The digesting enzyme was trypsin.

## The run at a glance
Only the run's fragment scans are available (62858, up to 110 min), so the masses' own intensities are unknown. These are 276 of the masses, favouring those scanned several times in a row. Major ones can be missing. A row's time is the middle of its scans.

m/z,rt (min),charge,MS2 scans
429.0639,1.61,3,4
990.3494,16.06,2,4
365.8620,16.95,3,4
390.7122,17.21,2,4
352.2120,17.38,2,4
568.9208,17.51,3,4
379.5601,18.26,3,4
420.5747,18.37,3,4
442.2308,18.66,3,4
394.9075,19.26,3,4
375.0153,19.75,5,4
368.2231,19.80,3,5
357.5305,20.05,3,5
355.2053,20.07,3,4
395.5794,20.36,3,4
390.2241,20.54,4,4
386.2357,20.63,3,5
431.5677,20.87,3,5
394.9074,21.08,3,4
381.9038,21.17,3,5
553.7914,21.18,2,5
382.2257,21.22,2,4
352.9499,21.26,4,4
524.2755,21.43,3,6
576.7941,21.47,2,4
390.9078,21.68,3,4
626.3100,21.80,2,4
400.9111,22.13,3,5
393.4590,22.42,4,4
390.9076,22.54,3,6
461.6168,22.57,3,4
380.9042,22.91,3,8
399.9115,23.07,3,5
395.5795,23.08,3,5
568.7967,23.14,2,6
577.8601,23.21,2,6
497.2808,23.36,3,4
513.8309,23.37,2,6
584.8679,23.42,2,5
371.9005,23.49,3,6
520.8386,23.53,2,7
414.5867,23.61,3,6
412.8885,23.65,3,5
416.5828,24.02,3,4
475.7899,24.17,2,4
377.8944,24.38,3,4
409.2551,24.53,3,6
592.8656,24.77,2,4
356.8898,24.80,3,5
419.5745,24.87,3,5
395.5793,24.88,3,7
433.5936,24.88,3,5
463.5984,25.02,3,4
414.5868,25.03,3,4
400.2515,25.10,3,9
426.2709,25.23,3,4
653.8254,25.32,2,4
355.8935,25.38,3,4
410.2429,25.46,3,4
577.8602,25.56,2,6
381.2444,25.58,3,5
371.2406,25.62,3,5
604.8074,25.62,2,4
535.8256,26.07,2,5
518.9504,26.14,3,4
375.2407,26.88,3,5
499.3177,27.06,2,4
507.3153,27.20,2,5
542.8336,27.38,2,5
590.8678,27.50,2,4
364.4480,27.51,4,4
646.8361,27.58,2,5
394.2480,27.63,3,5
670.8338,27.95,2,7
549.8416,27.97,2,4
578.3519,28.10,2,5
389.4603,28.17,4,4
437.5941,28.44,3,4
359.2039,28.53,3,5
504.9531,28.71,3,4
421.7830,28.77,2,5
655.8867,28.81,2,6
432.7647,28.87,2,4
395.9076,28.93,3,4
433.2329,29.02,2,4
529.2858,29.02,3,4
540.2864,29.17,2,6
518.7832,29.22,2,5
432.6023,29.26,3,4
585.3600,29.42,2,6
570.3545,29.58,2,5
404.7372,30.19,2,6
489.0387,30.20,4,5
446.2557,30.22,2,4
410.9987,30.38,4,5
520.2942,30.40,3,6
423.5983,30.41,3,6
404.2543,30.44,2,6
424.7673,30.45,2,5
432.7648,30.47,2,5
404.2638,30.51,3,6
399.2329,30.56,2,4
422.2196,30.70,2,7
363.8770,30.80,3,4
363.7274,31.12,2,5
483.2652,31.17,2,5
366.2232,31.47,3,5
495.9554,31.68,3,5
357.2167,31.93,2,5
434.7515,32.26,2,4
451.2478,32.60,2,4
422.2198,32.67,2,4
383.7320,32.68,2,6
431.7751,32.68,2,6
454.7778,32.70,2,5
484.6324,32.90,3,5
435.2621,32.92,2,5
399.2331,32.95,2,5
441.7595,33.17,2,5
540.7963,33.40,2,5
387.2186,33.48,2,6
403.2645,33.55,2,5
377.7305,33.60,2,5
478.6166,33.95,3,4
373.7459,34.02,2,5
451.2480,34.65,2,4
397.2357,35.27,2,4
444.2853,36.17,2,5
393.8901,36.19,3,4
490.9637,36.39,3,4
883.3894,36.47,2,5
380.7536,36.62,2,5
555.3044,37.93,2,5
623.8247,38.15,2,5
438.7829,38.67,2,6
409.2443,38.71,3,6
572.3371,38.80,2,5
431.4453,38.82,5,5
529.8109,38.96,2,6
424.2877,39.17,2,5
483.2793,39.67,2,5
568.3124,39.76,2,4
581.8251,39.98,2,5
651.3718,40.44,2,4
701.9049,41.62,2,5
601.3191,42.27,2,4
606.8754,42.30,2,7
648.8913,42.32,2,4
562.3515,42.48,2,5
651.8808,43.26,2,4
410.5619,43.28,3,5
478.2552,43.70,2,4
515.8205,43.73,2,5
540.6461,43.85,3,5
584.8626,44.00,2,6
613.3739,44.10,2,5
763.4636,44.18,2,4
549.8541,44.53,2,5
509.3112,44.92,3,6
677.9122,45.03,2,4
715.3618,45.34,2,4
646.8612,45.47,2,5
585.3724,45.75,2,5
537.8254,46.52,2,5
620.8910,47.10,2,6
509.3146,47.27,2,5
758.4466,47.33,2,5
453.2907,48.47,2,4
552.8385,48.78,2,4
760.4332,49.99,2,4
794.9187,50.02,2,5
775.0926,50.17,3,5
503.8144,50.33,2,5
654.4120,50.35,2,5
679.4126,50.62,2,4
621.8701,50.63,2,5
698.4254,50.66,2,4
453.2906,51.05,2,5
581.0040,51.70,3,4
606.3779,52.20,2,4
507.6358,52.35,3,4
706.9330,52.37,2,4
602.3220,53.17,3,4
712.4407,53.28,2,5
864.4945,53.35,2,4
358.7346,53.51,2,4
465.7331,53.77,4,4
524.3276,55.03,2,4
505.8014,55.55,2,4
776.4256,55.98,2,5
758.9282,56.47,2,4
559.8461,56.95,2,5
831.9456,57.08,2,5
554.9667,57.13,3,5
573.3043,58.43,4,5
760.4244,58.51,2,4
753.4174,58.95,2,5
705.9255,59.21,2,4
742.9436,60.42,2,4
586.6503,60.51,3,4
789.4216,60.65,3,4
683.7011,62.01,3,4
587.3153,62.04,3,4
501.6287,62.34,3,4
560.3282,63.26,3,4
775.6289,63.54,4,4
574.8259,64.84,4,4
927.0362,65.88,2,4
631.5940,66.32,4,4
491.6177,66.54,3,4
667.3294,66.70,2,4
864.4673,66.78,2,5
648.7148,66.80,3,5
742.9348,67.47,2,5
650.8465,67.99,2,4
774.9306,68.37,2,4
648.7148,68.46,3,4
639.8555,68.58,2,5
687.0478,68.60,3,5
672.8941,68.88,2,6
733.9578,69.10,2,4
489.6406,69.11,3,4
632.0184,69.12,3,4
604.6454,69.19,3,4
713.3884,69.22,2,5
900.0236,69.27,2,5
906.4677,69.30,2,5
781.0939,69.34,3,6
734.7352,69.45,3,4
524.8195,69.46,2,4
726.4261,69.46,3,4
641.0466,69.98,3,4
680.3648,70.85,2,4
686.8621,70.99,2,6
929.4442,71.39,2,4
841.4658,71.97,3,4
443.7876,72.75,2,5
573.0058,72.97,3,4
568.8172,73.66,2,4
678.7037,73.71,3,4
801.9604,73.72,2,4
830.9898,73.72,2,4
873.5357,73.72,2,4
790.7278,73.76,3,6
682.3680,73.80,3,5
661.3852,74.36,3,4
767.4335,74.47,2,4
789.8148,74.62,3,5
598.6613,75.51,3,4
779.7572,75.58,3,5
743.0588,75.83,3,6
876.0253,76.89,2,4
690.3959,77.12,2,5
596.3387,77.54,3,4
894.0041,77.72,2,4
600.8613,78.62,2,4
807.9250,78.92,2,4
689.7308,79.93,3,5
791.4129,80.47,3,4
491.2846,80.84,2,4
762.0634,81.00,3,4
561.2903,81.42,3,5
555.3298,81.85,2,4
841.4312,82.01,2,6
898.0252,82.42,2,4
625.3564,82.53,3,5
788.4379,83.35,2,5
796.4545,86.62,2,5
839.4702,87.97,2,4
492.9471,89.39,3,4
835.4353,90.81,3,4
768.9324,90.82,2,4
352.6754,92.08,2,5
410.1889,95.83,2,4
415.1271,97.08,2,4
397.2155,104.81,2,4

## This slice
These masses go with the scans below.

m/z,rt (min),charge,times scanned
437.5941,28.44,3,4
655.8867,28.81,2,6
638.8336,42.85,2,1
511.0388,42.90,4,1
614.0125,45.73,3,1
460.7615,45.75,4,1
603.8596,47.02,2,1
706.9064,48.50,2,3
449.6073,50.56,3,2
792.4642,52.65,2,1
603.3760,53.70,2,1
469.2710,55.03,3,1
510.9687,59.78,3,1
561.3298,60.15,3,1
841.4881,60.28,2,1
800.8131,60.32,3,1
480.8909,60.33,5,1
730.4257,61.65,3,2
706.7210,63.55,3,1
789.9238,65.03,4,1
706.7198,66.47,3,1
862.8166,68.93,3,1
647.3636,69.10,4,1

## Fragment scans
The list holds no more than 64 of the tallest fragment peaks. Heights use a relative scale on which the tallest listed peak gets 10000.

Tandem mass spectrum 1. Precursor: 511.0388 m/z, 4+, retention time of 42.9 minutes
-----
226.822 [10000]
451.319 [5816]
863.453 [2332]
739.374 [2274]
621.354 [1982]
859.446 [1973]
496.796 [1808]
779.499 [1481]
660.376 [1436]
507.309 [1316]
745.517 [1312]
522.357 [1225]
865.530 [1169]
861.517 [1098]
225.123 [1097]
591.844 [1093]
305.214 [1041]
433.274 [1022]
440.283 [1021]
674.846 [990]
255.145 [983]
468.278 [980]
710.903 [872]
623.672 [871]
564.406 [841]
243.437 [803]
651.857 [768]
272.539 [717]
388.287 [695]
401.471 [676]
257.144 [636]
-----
Assignment: (+304.21)-TTNTHFRGEELK(+304.21)
Confidence: 99%
Fragment assignments:
451.319  y1
739.374  b10++
621.354  b3
660.376  y8++
507.309  b2
591.844  y7++
305.214  cleaved tag
674.846  b9++
710.903  y9++
564.406  y2
651.857  y8-NH3++

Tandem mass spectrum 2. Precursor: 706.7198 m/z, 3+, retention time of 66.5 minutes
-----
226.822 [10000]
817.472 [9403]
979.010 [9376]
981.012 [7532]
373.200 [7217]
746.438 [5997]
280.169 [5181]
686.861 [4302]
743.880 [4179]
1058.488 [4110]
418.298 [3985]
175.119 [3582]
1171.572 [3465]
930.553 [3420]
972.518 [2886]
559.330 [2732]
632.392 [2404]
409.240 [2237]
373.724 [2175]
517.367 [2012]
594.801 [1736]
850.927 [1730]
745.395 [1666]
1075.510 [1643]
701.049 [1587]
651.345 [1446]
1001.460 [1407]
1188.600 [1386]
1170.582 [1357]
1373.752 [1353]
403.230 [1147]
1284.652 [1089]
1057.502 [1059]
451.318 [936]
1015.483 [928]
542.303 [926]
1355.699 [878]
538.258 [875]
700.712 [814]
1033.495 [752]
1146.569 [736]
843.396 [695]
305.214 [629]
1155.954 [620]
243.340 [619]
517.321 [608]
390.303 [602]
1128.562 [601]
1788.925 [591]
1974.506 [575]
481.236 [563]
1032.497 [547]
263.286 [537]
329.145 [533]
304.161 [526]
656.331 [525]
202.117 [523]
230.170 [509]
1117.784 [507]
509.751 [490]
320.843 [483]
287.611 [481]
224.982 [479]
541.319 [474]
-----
Assignment: (+304.21)-LVN(+0.98)NAILGGTDADRVER
Confidence: 98%
Fragment assignments:
817.472  b5
373.200  y6++
746.438  b4
280.169  y4++
686.861  y13++
743.880  y14++
1058.488  y10-NH3
418.298  b1
175.119  y1
1171.572  y11-NH3
930.553  b6
972.518  b16++
559.330  y4
632.392  b3
517.367  b2
594.801  y11++
850.927  y16++
745.395  y6
1075.510  y10
701.049  parent-NH3+++
651.345  y12++
1001.460  y9-NH3
1188.600  y11
1170.582  y11-H2O
1373.752  b11
403.230  y3
1284.652  y12-NH3
1057.502  y10-H2O
542.303  y4-NH3
1355.699  y13-NH3
538.258  y10++
700.712  parent-H2O+++
843.396  y7-NH3
305.214  cleaved tag
390.303  a1
481.236  y8++
329.145  int. VN(+0.98)N
304.161  y2
202.117  y3++
509.751  y9++
541.319  y4-H2O

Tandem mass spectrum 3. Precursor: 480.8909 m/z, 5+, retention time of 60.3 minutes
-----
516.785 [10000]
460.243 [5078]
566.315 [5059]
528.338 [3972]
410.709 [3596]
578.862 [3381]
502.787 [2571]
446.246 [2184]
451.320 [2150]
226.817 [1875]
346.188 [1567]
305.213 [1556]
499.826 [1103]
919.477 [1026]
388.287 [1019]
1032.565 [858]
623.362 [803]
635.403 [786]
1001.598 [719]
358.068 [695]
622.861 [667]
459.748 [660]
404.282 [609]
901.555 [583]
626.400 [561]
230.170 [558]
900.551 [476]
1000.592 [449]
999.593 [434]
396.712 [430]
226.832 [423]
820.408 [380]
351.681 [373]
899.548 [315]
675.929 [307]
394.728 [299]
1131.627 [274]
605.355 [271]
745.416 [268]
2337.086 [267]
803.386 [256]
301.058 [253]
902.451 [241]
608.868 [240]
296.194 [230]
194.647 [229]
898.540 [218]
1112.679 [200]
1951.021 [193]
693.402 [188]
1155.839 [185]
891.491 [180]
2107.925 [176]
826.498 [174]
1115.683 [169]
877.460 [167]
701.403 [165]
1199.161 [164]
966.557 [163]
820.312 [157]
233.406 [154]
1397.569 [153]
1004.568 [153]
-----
Assignment: (+304.21)-RDDEVIVLTGK(+304.21)DK(+304.21)
Confidence: 99%
Fragment assignments:
516.785  b6++
460.243  b5++
566.315  b7++
528.338  y4++
410.709  b4++
578.862  y5++
451.320  y1
346.188  b3++
305.213  cleaved tag
499.826  y3++
919.477  b5
1032.565  b6
623.362  b8++ isotope
635.403  y6++
622.861  b8++
626.400  y6-H2O++
820.408  b4
675.929  y7-H2O++
1131.627  b7
605.355  int. GK(+304.21)D
803.386  b4-NH3
902.451  b5-NH3
966.557  b12-H2O++
1004.568  a6

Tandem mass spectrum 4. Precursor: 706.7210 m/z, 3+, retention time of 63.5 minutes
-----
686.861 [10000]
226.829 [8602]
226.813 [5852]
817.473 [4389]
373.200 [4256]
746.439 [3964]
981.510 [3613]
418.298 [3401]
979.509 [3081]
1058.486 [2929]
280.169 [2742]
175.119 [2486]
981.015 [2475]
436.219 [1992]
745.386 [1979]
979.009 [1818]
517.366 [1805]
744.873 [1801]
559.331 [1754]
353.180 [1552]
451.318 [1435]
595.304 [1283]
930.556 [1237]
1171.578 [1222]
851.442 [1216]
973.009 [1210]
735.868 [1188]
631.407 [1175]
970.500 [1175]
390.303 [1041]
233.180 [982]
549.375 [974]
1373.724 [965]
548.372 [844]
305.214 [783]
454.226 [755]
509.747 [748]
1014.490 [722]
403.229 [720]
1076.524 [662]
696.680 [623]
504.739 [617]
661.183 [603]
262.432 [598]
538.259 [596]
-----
Same precursor as scan 2, but 3 min earlier. A modification may sit on another residue here, which would move the fragments between the two sites. The peaks in common include that scan's y1, y3, y4, y4++, y6++, y9++, y10++ and y13++.
Assignment: (+304.21)-LVNN(+0.98)AILGGTDADRVER
Confidence: 99%
Fragment assignments:
686.861  y13++
817.473  b5
373.200  y6++
746.439  b4
418.298  b1
1058.486  y10-NH3
280.169  y4++
175.119  y1
517.366  b2
559.331  y4
930.556  b6
1171.578  y11-NH3
735.868  y14-NH3++
631.407  b3
390.303  a1
305.214  cleaved tag
509.747  y9++
403.229  y3
538.259  y10++

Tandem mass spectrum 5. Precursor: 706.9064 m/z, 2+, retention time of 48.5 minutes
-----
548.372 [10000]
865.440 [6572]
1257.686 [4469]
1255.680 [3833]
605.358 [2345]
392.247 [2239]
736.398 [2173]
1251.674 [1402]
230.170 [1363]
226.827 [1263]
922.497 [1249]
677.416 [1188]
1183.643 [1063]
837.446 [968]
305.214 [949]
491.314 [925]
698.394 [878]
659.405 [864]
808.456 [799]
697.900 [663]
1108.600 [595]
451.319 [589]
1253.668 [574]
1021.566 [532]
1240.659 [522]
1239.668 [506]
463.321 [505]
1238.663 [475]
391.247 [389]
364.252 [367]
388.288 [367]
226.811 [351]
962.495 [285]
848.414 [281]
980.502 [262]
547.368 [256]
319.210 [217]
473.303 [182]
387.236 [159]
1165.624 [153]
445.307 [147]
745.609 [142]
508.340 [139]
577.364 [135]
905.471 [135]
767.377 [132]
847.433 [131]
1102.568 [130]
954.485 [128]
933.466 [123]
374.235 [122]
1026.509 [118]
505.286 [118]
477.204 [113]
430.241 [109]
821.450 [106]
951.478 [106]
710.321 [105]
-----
Assignment: (+304.21)-SVNMEPK(+304.21)
Confidence: 99%
Fragment assignments:
548.372  y2
865.440  b5
605.358  b3
392.247  b1
736.398  b4
922.497  y5
677.416  y3
837.446  a5
305.214  cleaved tag
491.314  b2
698.394  parent-NH3++
659.405  y3-H2O
808.456  y4
697.900  parent-H2O++
451.319  y1
1021.566  y6
463.321  a2
364.252  a1
962.495  b6
848.414  b5-NH3
473.303  b2-H2O
577.364  a3
905.471  y5-NH3
847.433  b5-H2O

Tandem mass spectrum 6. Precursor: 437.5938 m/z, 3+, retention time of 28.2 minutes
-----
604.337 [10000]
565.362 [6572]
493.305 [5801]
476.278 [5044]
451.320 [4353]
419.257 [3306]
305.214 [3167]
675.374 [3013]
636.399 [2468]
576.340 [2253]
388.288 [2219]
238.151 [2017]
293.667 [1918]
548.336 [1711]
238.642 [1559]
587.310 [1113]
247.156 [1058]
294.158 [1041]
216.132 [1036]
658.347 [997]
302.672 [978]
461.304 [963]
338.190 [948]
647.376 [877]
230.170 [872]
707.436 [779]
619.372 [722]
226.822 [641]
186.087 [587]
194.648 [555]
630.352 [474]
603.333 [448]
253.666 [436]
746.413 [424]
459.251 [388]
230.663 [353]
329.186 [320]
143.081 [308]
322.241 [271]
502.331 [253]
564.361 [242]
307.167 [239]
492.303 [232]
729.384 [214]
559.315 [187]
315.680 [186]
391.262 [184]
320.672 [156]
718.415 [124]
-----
Assignment: (+304.21)-NGQAANK(+304.21)
Confidence: 99%
Fragment assignments:
604.337  b3
565.362  y2
476.278  b2
451.320  y1
419.257  b1
305.214  cleaved tag
675.374  b4
636.399  y3
576.340  a3
548.336  y2-NH3
587.310  b3-NH3
658.347  b4-NH3
647.376  a4
707.436  y4
619.372  y3-NH3
186.087  int. GQ
746.413  b5
459.251  b2-NH3
143.081  int. AA
729.384  b5-NH3
391.262  a1
718.415  a5

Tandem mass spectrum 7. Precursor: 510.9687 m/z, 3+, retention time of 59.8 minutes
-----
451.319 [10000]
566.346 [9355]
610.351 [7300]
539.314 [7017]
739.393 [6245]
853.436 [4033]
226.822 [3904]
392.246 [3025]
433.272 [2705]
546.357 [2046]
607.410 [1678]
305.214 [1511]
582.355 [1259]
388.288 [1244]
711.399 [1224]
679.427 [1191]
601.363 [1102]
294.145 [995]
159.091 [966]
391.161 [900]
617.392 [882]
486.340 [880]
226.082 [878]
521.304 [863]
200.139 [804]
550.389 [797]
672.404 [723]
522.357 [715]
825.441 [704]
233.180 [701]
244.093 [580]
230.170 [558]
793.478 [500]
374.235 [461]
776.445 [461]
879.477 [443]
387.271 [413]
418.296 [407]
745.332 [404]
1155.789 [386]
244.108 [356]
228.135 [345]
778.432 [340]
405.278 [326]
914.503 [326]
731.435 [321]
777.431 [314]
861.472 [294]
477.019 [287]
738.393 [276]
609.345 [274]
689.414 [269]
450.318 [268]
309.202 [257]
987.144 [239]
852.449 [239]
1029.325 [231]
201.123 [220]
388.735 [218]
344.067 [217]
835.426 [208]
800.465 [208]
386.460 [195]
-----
Assignment: (+304.21)-QLANQADVLVR
Confidence: 90%
Fragment assignments:
433.272  b1
546.357  b2
305.214  cleaved tag
601.363  y5
617.392  b3
486.340  y4
672.404  y6
387.271  y3
405.278  a1
914.503  y8
731.435  b4
800.465  y7

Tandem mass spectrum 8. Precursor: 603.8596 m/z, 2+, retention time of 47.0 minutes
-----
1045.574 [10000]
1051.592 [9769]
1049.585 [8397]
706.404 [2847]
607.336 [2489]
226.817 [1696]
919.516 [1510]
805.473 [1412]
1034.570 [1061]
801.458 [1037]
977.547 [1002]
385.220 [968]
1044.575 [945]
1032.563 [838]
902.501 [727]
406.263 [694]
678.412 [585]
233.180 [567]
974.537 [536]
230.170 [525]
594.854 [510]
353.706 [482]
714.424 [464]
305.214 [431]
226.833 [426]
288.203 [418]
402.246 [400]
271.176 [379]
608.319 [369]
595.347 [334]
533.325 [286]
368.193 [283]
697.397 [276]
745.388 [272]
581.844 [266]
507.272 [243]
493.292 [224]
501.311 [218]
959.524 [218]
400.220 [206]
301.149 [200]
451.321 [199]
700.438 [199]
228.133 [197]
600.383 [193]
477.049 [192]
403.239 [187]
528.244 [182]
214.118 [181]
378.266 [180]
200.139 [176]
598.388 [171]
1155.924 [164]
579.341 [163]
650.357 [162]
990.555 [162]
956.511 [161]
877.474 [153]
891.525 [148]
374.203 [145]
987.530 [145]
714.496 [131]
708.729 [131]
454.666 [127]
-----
Assignment: (+304.21)-TSNVVNLR
Confidence: 99%
Fragment assignments:
706.404  b4
607.336  b3
919.516  b6
805.473  b5
801.458  y7
385.220  y3-NH3
406.263  b1
678.412  a4
594.854  parent-H2O++
714.424  y6
305.214  cleaved tag
288.203  y2
402.246  y3
271.176  y2-NH3
595.347  parent-NH3++
697.397  y6-NH3
493.292  b2
501.311  y4
400.220  int. SNVV
301.149  int. SNV
600.383  y5
378.266  a1
579.341  a3
891.525  a6

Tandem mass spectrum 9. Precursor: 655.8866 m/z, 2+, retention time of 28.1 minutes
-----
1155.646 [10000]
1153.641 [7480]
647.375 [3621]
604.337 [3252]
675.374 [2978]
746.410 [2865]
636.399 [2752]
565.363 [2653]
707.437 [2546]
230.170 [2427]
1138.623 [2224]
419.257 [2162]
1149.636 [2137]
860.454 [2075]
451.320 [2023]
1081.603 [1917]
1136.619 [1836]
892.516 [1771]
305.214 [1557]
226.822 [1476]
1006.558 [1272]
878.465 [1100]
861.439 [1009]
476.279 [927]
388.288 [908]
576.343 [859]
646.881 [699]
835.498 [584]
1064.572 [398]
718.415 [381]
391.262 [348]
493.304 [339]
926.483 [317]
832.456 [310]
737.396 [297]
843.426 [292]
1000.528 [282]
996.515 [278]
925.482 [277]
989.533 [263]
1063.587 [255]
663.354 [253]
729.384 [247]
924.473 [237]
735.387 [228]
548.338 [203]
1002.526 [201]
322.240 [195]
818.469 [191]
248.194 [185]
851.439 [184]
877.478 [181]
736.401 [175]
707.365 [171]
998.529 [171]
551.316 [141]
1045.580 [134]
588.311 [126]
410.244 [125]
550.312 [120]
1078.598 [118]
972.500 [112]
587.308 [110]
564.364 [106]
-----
Same neutral mass as scan 6, at another charge and at about the same time. Shared peaks include scan 6's b2, b3, b4, b5, y1, y2, y3 and y4.
Assignment: (+304.21)-NGQAANK(+304.21)
Confidence: 99%
Fragment assignments:
647.375  parent-NH3++
604.337  b3
675.374  b4
746.410  b5
636.399  y3
565.363  y2
707.437  y4
419.257  b1
860.454  b6
451.320  y1
892.516  y6
305.214  cleaved tag
476.279  b2
576.343  a3
646.881  parent-H2O++
835.498  y5
718.415  a5
391.262  a1
832.456  a6
843.426  b6-NH3
729.384  b5-NH3
548.338  y2-NH3
818.469  y5-NH3
587.308  b3-NH3

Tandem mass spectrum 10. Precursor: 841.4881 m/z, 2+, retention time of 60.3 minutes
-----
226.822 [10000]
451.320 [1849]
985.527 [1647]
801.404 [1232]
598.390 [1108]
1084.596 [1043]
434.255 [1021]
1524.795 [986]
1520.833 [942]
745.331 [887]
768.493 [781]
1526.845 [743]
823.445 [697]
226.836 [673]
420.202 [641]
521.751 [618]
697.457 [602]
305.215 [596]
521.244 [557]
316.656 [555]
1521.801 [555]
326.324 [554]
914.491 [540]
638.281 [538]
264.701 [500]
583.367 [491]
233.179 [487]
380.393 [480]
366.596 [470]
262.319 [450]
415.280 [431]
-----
Assignment: (+304.21)-EHTEIAVFK(+304.21)
Confidence: 99%
Fragment assignments:
451.320  y1
985.527  b6
801.404  b4
598.390  y2
1084.596  b7
434.255  b1
768.493  y4
697.457  y3
305.215  cleaved tag
914.491  b5

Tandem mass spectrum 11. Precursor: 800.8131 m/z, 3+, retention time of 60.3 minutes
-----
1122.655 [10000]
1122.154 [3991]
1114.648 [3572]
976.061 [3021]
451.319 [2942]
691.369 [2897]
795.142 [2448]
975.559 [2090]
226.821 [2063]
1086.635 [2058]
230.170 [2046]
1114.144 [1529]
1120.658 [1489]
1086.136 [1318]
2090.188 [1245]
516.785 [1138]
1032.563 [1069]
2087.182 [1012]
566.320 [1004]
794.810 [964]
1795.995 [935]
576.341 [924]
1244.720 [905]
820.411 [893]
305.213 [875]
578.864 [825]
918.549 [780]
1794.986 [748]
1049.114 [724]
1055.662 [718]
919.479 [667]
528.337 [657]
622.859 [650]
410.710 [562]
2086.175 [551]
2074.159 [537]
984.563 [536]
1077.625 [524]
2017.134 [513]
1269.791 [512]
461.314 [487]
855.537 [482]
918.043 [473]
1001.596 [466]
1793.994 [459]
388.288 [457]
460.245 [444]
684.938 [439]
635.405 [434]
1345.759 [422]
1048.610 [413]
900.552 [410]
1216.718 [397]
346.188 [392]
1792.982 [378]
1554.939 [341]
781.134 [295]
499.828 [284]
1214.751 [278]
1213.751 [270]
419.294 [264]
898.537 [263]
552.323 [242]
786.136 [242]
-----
The same neutral mass as scan 3, in a different charge state and at about the same time. Shared peaks include scan 3's b6++, b7++, b8++, y1, y3++, y4++, y5++ and y6++.
Assignment: (+304.21)-RDDEVIVLTGK(+304.21)DK(+304.21)
Confidence: 99%
Fragment assignments:
976.061  b12++ isotope
451.319  y1
691.369  b3
795.142  parent-NH3+++
975.559  b12++
516.785  b6++
1032.563  b6
566.320  b7++
794.810  parent-H2O+++
576.341  b2
1244.720  b8
820.411  b4
305.213  cleaved tag
578.864  y5++
918.549  b11++ isotope
1055.662  y4
919.479  b5
528.337  y4++
622.859  b8++
410.710  b4++
1269.791  y6
461.314  b1
855.537  y10++
918.043  b11++
460.245  b5++
684.938  y7++
635.405  y6++
1345.759  b9
1216.718  a8
346.188  b3++
499.828  y3++

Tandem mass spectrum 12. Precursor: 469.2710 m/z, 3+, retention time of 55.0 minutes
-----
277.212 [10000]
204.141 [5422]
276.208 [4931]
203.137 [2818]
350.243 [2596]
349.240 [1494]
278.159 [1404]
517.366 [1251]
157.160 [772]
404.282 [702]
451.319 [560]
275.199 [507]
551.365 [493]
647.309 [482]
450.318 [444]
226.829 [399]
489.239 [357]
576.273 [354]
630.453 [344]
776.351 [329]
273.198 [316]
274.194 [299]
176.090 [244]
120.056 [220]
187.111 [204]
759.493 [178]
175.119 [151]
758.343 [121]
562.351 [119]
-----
Assignment: (+304.21)-VLIEASGQER
Confidence: 90%
Fragment assignments:
517.366  b2
404.282  b1
647.309  y6
489.239  y4
576.273  y5
630.453  b3
776.351  y7
759.493  b4
175.119  y1
758.343  y7-H2O

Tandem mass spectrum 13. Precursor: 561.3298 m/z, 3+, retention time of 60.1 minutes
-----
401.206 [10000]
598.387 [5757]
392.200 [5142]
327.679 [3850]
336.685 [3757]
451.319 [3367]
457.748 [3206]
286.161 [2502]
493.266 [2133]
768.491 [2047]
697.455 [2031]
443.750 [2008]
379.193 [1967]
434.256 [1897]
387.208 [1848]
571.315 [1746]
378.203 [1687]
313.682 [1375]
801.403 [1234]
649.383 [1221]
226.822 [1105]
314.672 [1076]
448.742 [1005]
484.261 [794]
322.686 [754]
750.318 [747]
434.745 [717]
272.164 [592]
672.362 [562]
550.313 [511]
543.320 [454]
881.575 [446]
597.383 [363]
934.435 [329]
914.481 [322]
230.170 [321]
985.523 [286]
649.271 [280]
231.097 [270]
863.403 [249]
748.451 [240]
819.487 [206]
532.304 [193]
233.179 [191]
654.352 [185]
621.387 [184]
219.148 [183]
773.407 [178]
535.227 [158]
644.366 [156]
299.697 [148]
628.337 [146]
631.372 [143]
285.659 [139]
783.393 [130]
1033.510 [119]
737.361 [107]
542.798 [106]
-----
Same neutral mass as scan 10, at another charge and at about the same time. The peaks in common include scan 10's b1, b4, b5, b6, y1, y2, y3 and y4.
Assignment: (+304.21)-EHTEIAVFK(+304.21)
Confidence: 99%
Fragment assignments:
401.206  b4++
598.387  y2
392.200  b4-H2O++
327.679  b3-H2O++
336.685  b3++
451.319  y1
457.748  b5++
286.161  b2++
493.266  b6++
768.491  y4
697.455  y3
434.256  b1
571.315  b2
801.403  b4
448.742  b5-H2O++
484.261  b6-H2O++
672.362  b3
543.320  a2
881.575  y5
914.481  b5
985.523  b6
231.097  int. TE
654.352  b3-H2O
773.407  a4
644.366  a3
299.697  y2++
783.393  b4-H2O
542.798  b7++

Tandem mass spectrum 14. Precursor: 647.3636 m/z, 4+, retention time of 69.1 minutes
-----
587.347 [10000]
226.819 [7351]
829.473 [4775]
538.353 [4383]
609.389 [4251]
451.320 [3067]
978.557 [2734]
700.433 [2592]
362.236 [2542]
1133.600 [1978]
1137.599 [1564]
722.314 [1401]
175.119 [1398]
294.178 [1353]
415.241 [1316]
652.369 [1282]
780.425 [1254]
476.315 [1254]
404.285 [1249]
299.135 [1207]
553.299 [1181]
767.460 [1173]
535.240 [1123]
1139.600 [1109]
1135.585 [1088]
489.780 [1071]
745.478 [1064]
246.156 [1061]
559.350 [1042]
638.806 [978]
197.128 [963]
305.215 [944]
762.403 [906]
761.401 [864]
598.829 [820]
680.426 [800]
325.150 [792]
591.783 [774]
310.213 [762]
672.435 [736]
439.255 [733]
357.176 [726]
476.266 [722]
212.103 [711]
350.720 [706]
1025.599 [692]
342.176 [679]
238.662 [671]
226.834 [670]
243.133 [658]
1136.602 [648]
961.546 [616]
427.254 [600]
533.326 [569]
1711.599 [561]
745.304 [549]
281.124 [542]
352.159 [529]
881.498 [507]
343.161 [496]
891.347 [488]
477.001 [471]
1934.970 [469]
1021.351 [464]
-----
Assignment: (+304.21)-GPQIEPVLENVQPNSAASK(+304.21)
Confidence: 99%
Fragment assignments:
587.347  b3
829.473  b5
538.353  y2
609.389  y3
451.320  y1
978.557  y7
700.433  b4
362.236  b1
652.369  int. PVLENV
299.135  int. PNS
553.299  int. PVLEN
767.460  y5
489.780  y7++
559.350  a3
197.128  int. PV
305.215  cleaved tag
680.426  y4
325.150  int. ENV-H2O
310.213  int. PVL
672.435  a4
439.255  int. IEPV
357.176  int. LEN
212.103  int. PN
1025.599  b7
342.176  int. NVQ
243.133  int. IE
281.124  int. PNS-H2O
881.498  y6
343.161  int. ENV

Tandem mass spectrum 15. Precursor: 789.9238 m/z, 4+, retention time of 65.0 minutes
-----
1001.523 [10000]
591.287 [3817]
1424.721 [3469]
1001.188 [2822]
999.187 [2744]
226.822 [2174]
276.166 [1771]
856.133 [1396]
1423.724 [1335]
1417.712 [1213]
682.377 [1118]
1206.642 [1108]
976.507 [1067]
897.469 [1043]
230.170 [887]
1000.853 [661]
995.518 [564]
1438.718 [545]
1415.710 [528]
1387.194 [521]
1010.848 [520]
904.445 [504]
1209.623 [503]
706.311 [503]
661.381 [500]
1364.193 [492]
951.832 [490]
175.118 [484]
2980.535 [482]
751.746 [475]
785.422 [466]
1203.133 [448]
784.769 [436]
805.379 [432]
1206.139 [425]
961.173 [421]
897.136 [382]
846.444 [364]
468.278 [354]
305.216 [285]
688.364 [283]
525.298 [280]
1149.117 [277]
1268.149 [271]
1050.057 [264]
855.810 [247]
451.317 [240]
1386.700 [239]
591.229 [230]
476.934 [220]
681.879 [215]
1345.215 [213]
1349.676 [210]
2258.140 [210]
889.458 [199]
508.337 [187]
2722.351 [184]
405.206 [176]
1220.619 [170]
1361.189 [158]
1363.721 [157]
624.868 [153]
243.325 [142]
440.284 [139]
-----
Assignment: (+304.21)-YGYQK(+304.21)DQAEK(+304.21)EVVDWETR
Confidence: 99%
Fragment assignments:
591.287  y4
276.166  y2
856.133  b14+++
682.377  b6++
897.469  y12++
904.445  y7
706.311  y5
175.118  y1
751.746  b11+++
785.422  parent-H2O++++
784.769  b12+++
805.379  y6
961.173  b16+++
897.136  y17+++
846.444  b9++
468.278  b1
305.216  cleaved tag
688.364  b3
525.298  b2
1345.215  y17++
405.206  y3
624.868  b5++
440.284  a1

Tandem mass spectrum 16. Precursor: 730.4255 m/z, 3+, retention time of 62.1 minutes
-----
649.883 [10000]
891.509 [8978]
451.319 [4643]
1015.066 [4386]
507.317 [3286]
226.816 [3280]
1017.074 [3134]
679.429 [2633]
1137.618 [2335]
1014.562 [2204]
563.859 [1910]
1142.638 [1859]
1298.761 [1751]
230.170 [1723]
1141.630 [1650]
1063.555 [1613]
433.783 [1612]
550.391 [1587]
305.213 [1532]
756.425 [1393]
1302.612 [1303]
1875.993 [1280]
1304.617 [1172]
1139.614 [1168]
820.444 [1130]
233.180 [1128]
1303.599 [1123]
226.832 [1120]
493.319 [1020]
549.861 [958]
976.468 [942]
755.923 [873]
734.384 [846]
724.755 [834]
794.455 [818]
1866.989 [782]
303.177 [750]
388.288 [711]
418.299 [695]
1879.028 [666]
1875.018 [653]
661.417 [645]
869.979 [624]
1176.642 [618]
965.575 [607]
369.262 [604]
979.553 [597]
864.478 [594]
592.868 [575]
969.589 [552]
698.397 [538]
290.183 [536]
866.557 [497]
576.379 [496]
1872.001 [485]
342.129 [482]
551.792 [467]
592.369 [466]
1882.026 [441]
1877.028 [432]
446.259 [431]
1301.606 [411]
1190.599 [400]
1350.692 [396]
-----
Assignment: (+304.21)-K(+304.21)EFIGDPDEVK(+304.21)
Confidence: 99%
Fragment assignments:
649.883  b6++
891.509  y5
451.319  y1
507.317  b3++
679.429  y3
563.859  b4++
1298.761  b6
1063.555  y7
433.783  b2++
550.391  y2
305.213  cleaved tag
756.425  b8++ isotope
820.444  b9++
755.923  b8++
724.755  parent-NH3+++
794.455  y4
661.417  y3-H2O
869.979  b10++
1176.642  y8
369.262  b1++
592.868  b5++ isotope
866.557  b2
342.129  int. PDE
592.369  b5++
446.259  y5++

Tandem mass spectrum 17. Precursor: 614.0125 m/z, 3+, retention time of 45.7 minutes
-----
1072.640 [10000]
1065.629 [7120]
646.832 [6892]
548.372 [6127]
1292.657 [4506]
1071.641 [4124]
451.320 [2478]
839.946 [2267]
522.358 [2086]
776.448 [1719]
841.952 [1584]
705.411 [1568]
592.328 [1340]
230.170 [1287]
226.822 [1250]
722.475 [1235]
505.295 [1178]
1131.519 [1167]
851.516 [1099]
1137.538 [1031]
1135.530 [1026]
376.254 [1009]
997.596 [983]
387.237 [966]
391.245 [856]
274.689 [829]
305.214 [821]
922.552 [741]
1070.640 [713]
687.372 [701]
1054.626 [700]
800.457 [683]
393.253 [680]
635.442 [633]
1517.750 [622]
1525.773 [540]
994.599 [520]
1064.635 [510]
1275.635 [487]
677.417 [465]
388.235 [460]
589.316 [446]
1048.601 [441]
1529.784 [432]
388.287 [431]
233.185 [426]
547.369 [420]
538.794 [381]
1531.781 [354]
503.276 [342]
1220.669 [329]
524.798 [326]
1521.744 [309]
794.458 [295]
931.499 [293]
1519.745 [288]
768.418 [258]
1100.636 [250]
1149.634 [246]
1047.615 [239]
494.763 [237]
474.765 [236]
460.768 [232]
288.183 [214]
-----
Assignment: (+304.21)-NREIMGATDPK(+304.21)
Confidence: 99%
Fragment assignments:
646.832  b9++
548.372  y2
1292.657  b9
451.320  y1
274.689  y2++
305.214  cleaved tag
687.372  b3-NH3
800.457  b4-NH3
1275.635  b9-NH3
589.316  b8++
538.794  b7++
503.276  b6++
931.499  b5-NH3
494.763  b6-NH3++
474.765  b5++
288.183  b2++

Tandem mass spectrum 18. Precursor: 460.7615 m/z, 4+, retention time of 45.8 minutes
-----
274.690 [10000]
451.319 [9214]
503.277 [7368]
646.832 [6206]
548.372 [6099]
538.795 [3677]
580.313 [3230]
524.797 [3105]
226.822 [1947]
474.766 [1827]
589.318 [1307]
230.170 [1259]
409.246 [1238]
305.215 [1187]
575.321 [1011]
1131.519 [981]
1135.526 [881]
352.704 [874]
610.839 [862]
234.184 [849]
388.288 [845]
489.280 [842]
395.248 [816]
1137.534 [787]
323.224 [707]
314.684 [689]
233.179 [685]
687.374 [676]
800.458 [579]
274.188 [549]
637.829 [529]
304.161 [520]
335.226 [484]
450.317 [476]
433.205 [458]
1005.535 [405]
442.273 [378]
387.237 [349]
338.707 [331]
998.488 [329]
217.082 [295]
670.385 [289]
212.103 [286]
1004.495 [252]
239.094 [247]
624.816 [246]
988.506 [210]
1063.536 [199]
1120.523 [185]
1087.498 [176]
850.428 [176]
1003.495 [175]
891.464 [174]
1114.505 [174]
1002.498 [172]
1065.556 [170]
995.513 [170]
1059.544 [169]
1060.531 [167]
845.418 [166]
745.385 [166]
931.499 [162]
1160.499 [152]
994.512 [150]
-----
Same neutral mass as scan 17, at another charge and at about the same time. Recurring here: scan 17's b5++, b6++, b7++, b8++, b9++, y1, y2 and y2++.
Assignment: (+304.21)-NREIMGATDPK(+304.21)
Confidence: 99%
Fragment assignments:
274.690  y2++
451.319  y1
503.277  b6++
646.832  b9++
548.372  y2
538.795  b7++
580.313  b8-H2O++
474.766  b5++
589.318  b8++
409.246  b4++
305.215  cleaved tag
352.704  b3++
687.374  b3-NH3
800.458  b4-NH3
637.829  b9-H2O++
217.082  int. TD
931.499  b5-NH3

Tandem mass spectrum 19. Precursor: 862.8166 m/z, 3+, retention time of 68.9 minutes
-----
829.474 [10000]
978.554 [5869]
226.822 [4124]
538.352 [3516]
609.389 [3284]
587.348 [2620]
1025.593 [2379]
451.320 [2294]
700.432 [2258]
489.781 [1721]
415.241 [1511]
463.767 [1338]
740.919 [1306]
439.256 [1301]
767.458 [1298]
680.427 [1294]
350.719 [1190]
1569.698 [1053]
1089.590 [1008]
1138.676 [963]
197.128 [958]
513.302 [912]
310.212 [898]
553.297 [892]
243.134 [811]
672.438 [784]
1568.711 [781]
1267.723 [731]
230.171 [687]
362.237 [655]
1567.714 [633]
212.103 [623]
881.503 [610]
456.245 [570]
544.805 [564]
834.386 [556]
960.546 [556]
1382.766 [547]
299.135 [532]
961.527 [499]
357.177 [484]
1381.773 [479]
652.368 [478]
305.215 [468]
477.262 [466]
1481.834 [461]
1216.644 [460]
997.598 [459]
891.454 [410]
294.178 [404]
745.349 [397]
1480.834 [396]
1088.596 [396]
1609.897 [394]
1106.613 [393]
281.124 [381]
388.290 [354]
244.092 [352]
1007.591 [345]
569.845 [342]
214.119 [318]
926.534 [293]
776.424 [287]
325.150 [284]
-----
The same neutral mass as scan 14, in a different charge state and at about the same time. Recurring here: that scan's y1, y2, y3, y4, y5, y6, y7 and y7++.
Assignment: (+304.21)-GPQIEPVLENVQPNSAASK(+304.21)
Confidence: 99%
Fragment assignments:
829.474  b5
978.554  y7
538.352  y2
609.389  y3
587.348  b3
1025.593  b7
451.320  y1
700.432  b4
489.781  y7++
439.256  int. IEPV
767.458  y5
680.427  y4
1089.590  y8-NH3
1138.676  b8
197.128  int. PV
310.212  int. PVL
553.297  int. PVLEN
243.134  int. IE
672.438  a4
1267.723  b9
362.237  b1
212.103  int. PN
881.503  y6
456.245  int. VLEN
544.805  y8-H2O++
960.546  y7-H2O
1382.766  b10 isotope
299.135  int. PNS
961.527  y7-NH3
357.177  int. LEN
1381.773  b10
652.368  int. PVLENV
305.215  cleaved tag
1481.834  b11 isotope
997.598  a7
1480.834  b11
1088.596  y8-H2O
1106.613  y8
281.124  int. PNS-H2O
244.092  int. EN
1007.591  b7-H2O
214.119  int. NV
926.534  b6

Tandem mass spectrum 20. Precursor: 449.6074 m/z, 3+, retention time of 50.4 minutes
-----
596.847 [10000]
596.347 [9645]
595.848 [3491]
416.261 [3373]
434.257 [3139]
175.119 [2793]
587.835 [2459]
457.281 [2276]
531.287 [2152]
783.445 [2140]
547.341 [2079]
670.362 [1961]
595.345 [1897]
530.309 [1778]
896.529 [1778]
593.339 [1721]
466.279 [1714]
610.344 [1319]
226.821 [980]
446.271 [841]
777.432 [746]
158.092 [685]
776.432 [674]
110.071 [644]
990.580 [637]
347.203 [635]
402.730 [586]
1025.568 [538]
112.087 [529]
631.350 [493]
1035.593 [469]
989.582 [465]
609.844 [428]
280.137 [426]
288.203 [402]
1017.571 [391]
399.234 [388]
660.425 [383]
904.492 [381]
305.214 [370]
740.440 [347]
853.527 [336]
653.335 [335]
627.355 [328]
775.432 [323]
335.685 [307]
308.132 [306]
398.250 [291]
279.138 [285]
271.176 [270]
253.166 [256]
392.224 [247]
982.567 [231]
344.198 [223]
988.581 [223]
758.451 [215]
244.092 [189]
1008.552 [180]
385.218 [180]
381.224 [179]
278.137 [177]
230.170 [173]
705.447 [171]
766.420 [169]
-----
Assignment: (+304.21)-EILRDQLR
Confidence: 99%
Fragment assignments:
416.261  y3
434.257  b1
175.119  y1
457.281  y7++
531.287  y4
783.445  y6-NH3
547.341  b2
670.362  y5-NH3
530.309  b6++
896.529  y7-NH3
466.279  b5++
158.092  y1-NH3
112.087  imm R-NH3
288.203  y2
399.234  y3-NH3
660.425  b3
305.214  cleaved tag
335.685  y5-NH3++
398.250  y3-H2O
271.176  y2-NH3
392.224  y6-NH3++
344.198  y5++
385.218  int. LRD

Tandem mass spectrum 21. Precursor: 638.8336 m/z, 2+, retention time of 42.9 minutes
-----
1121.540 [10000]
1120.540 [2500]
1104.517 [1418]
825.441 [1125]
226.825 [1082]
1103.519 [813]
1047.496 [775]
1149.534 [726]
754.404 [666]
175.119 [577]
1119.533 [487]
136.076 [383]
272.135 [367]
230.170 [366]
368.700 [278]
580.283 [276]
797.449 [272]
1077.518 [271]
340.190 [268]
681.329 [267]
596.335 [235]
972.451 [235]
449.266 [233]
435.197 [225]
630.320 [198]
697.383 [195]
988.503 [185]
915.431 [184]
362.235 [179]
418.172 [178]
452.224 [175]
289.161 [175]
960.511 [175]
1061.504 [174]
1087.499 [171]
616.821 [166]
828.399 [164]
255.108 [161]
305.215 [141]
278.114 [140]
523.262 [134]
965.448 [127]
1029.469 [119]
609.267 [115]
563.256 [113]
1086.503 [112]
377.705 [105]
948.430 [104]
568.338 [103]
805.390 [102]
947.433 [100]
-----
Assignment: (+304.21)-GSFTGAYNR
Confidence: 99%
Fragment assignments:
825.441  b6
754.404  b5
175.119  y1
136.076  imm Y
272.135  y2-NH3
580.283  y5
797.449  a6
681.329  y6
596.335  b3
449.266  b2
435.197  y3-NH3
630.320  parent-NH3++
697.383  b4
988.503  b7
915.431  y8
362.235  b1
452.224  y3
289.161  y2
960.511  a7
828.399  y7
305.215  cleaved tag
523.262  y4
563.256  y5-NH3
568.338  a3

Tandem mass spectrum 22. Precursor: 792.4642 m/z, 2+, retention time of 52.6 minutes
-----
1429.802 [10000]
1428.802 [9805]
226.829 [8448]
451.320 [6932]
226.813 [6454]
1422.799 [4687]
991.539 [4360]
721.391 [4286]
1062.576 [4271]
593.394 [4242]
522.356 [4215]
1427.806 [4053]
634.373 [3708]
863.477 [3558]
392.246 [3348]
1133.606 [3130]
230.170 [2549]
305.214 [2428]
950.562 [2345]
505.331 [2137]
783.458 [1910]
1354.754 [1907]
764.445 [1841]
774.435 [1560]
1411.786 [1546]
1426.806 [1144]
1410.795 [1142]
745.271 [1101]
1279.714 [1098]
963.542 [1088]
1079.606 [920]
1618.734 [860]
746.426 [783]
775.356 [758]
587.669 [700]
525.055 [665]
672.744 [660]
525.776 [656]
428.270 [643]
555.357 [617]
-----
Assignment: (+304.21)-SLESAAQAAK(+304.21)
Confidence: 99%
Fragment assignments:
451.320  y1
991.539  b7
1062.576  b8
593.394  y3
522.356  y2
634.373  b3
863.477  b6
392.246  b1
1133.606  b9
305.214  cleaved tag
950.562  y7
505.331  b2
783.458  parent-H2O++
774.435  b5-H2O
963.542  a7
1079.606  y8

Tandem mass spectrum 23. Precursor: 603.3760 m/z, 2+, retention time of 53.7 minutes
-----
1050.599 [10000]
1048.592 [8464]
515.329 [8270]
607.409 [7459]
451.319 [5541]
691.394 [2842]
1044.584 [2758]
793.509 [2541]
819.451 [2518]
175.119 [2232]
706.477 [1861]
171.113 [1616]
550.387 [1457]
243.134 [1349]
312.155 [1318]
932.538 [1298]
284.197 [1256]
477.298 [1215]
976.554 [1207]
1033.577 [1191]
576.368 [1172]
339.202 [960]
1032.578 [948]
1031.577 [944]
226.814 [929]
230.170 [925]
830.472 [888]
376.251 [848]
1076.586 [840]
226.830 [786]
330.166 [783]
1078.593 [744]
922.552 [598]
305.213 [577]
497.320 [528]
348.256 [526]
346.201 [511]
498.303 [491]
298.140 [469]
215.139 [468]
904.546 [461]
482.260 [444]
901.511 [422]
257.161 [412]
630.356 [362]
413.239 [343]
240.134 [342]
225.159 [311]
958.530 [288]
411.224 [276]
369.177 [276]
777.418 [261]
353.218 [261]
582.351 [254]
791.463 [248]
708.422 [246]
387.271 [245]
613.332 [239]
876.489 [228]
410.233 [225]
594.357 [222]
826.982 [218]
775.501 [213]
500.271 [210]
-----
Assignment: AVLESVGVK(+304.21)
Confidence: 99%
Fragment assignments:
607.409  y3
451.319  y1
793.509  y5
706.477  y4
171.113  b2
550.387  y2
312.155  int. LES-H2O
284.197  b3
330.166  int. LES
922.552  y6
305.213  cleaved tag
904.546  y6-H2O
482.260  b5-H2O
413.239  b4
775.501  y5-H2O
500.271  b5

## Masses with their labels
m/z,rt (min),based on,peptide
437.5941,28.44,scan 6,(+304.21)-NGQAANK(+304.21)
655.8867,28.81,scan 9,(+304.21)-NGQAANK(+304.21)
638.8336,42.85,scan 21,(+304.21)-GSFTGAYNR
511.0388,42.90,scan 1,(+304.21)-TTNTHFRGEELK(+304.21)
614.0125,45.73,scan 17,(+304.21)-NREIMGATDPK(+304.21)
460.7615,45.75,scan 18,(+304.21)-NREIMGATDPK(+304.21)
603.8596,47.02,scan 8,(+304.21)-TSNVVNLR
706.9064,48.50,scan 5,(+304.21)-SVNMEPK(+304.21)
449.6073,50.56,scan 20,(+304.21)-EILRDQLR
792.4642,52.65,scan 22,(+304.21)-SLESAAQAAK(+304.21)
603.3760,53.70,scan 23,AVLESVGVK(+304.21)
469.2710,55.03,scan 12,(+304.21)-VLIEASGQER
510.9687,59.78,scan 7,(+304.21)-QLANQADVLVR
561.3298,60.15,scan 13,(+304.21)-EHTEIAVFK(+304.21)
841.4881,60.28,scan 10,(+304.21)-EHTEIAVFK(+304.21)
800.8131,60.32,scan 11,(+304.21)-RDDEVIVLTGK(+304.21)DK(+304.21)
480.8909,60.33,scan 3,(+304.21)-RDDEVIVLTGK(+304.21)DK(+304.21)
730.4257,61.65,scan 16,(+304.21)-K(+304.21)EFIGDPDEVK(+304.21)
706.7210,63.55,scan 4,(+304.21)-LVNN(+0.98)AILGGTDADRVER
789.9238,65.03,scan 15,(+304.21)-YGYQK(+304.21)DQAEK(+304.21)EVVDWETR
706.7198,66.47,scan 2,(+304.21)-LVN(+0.98)NAILGGTDADRVER
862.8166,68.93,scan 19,(+304.21)-GPQIEPVLENVQPNSAASK(+304.21)
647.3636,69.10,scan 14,(+304.21)-GPQIEPVLENVQPNSAASK(+304.21)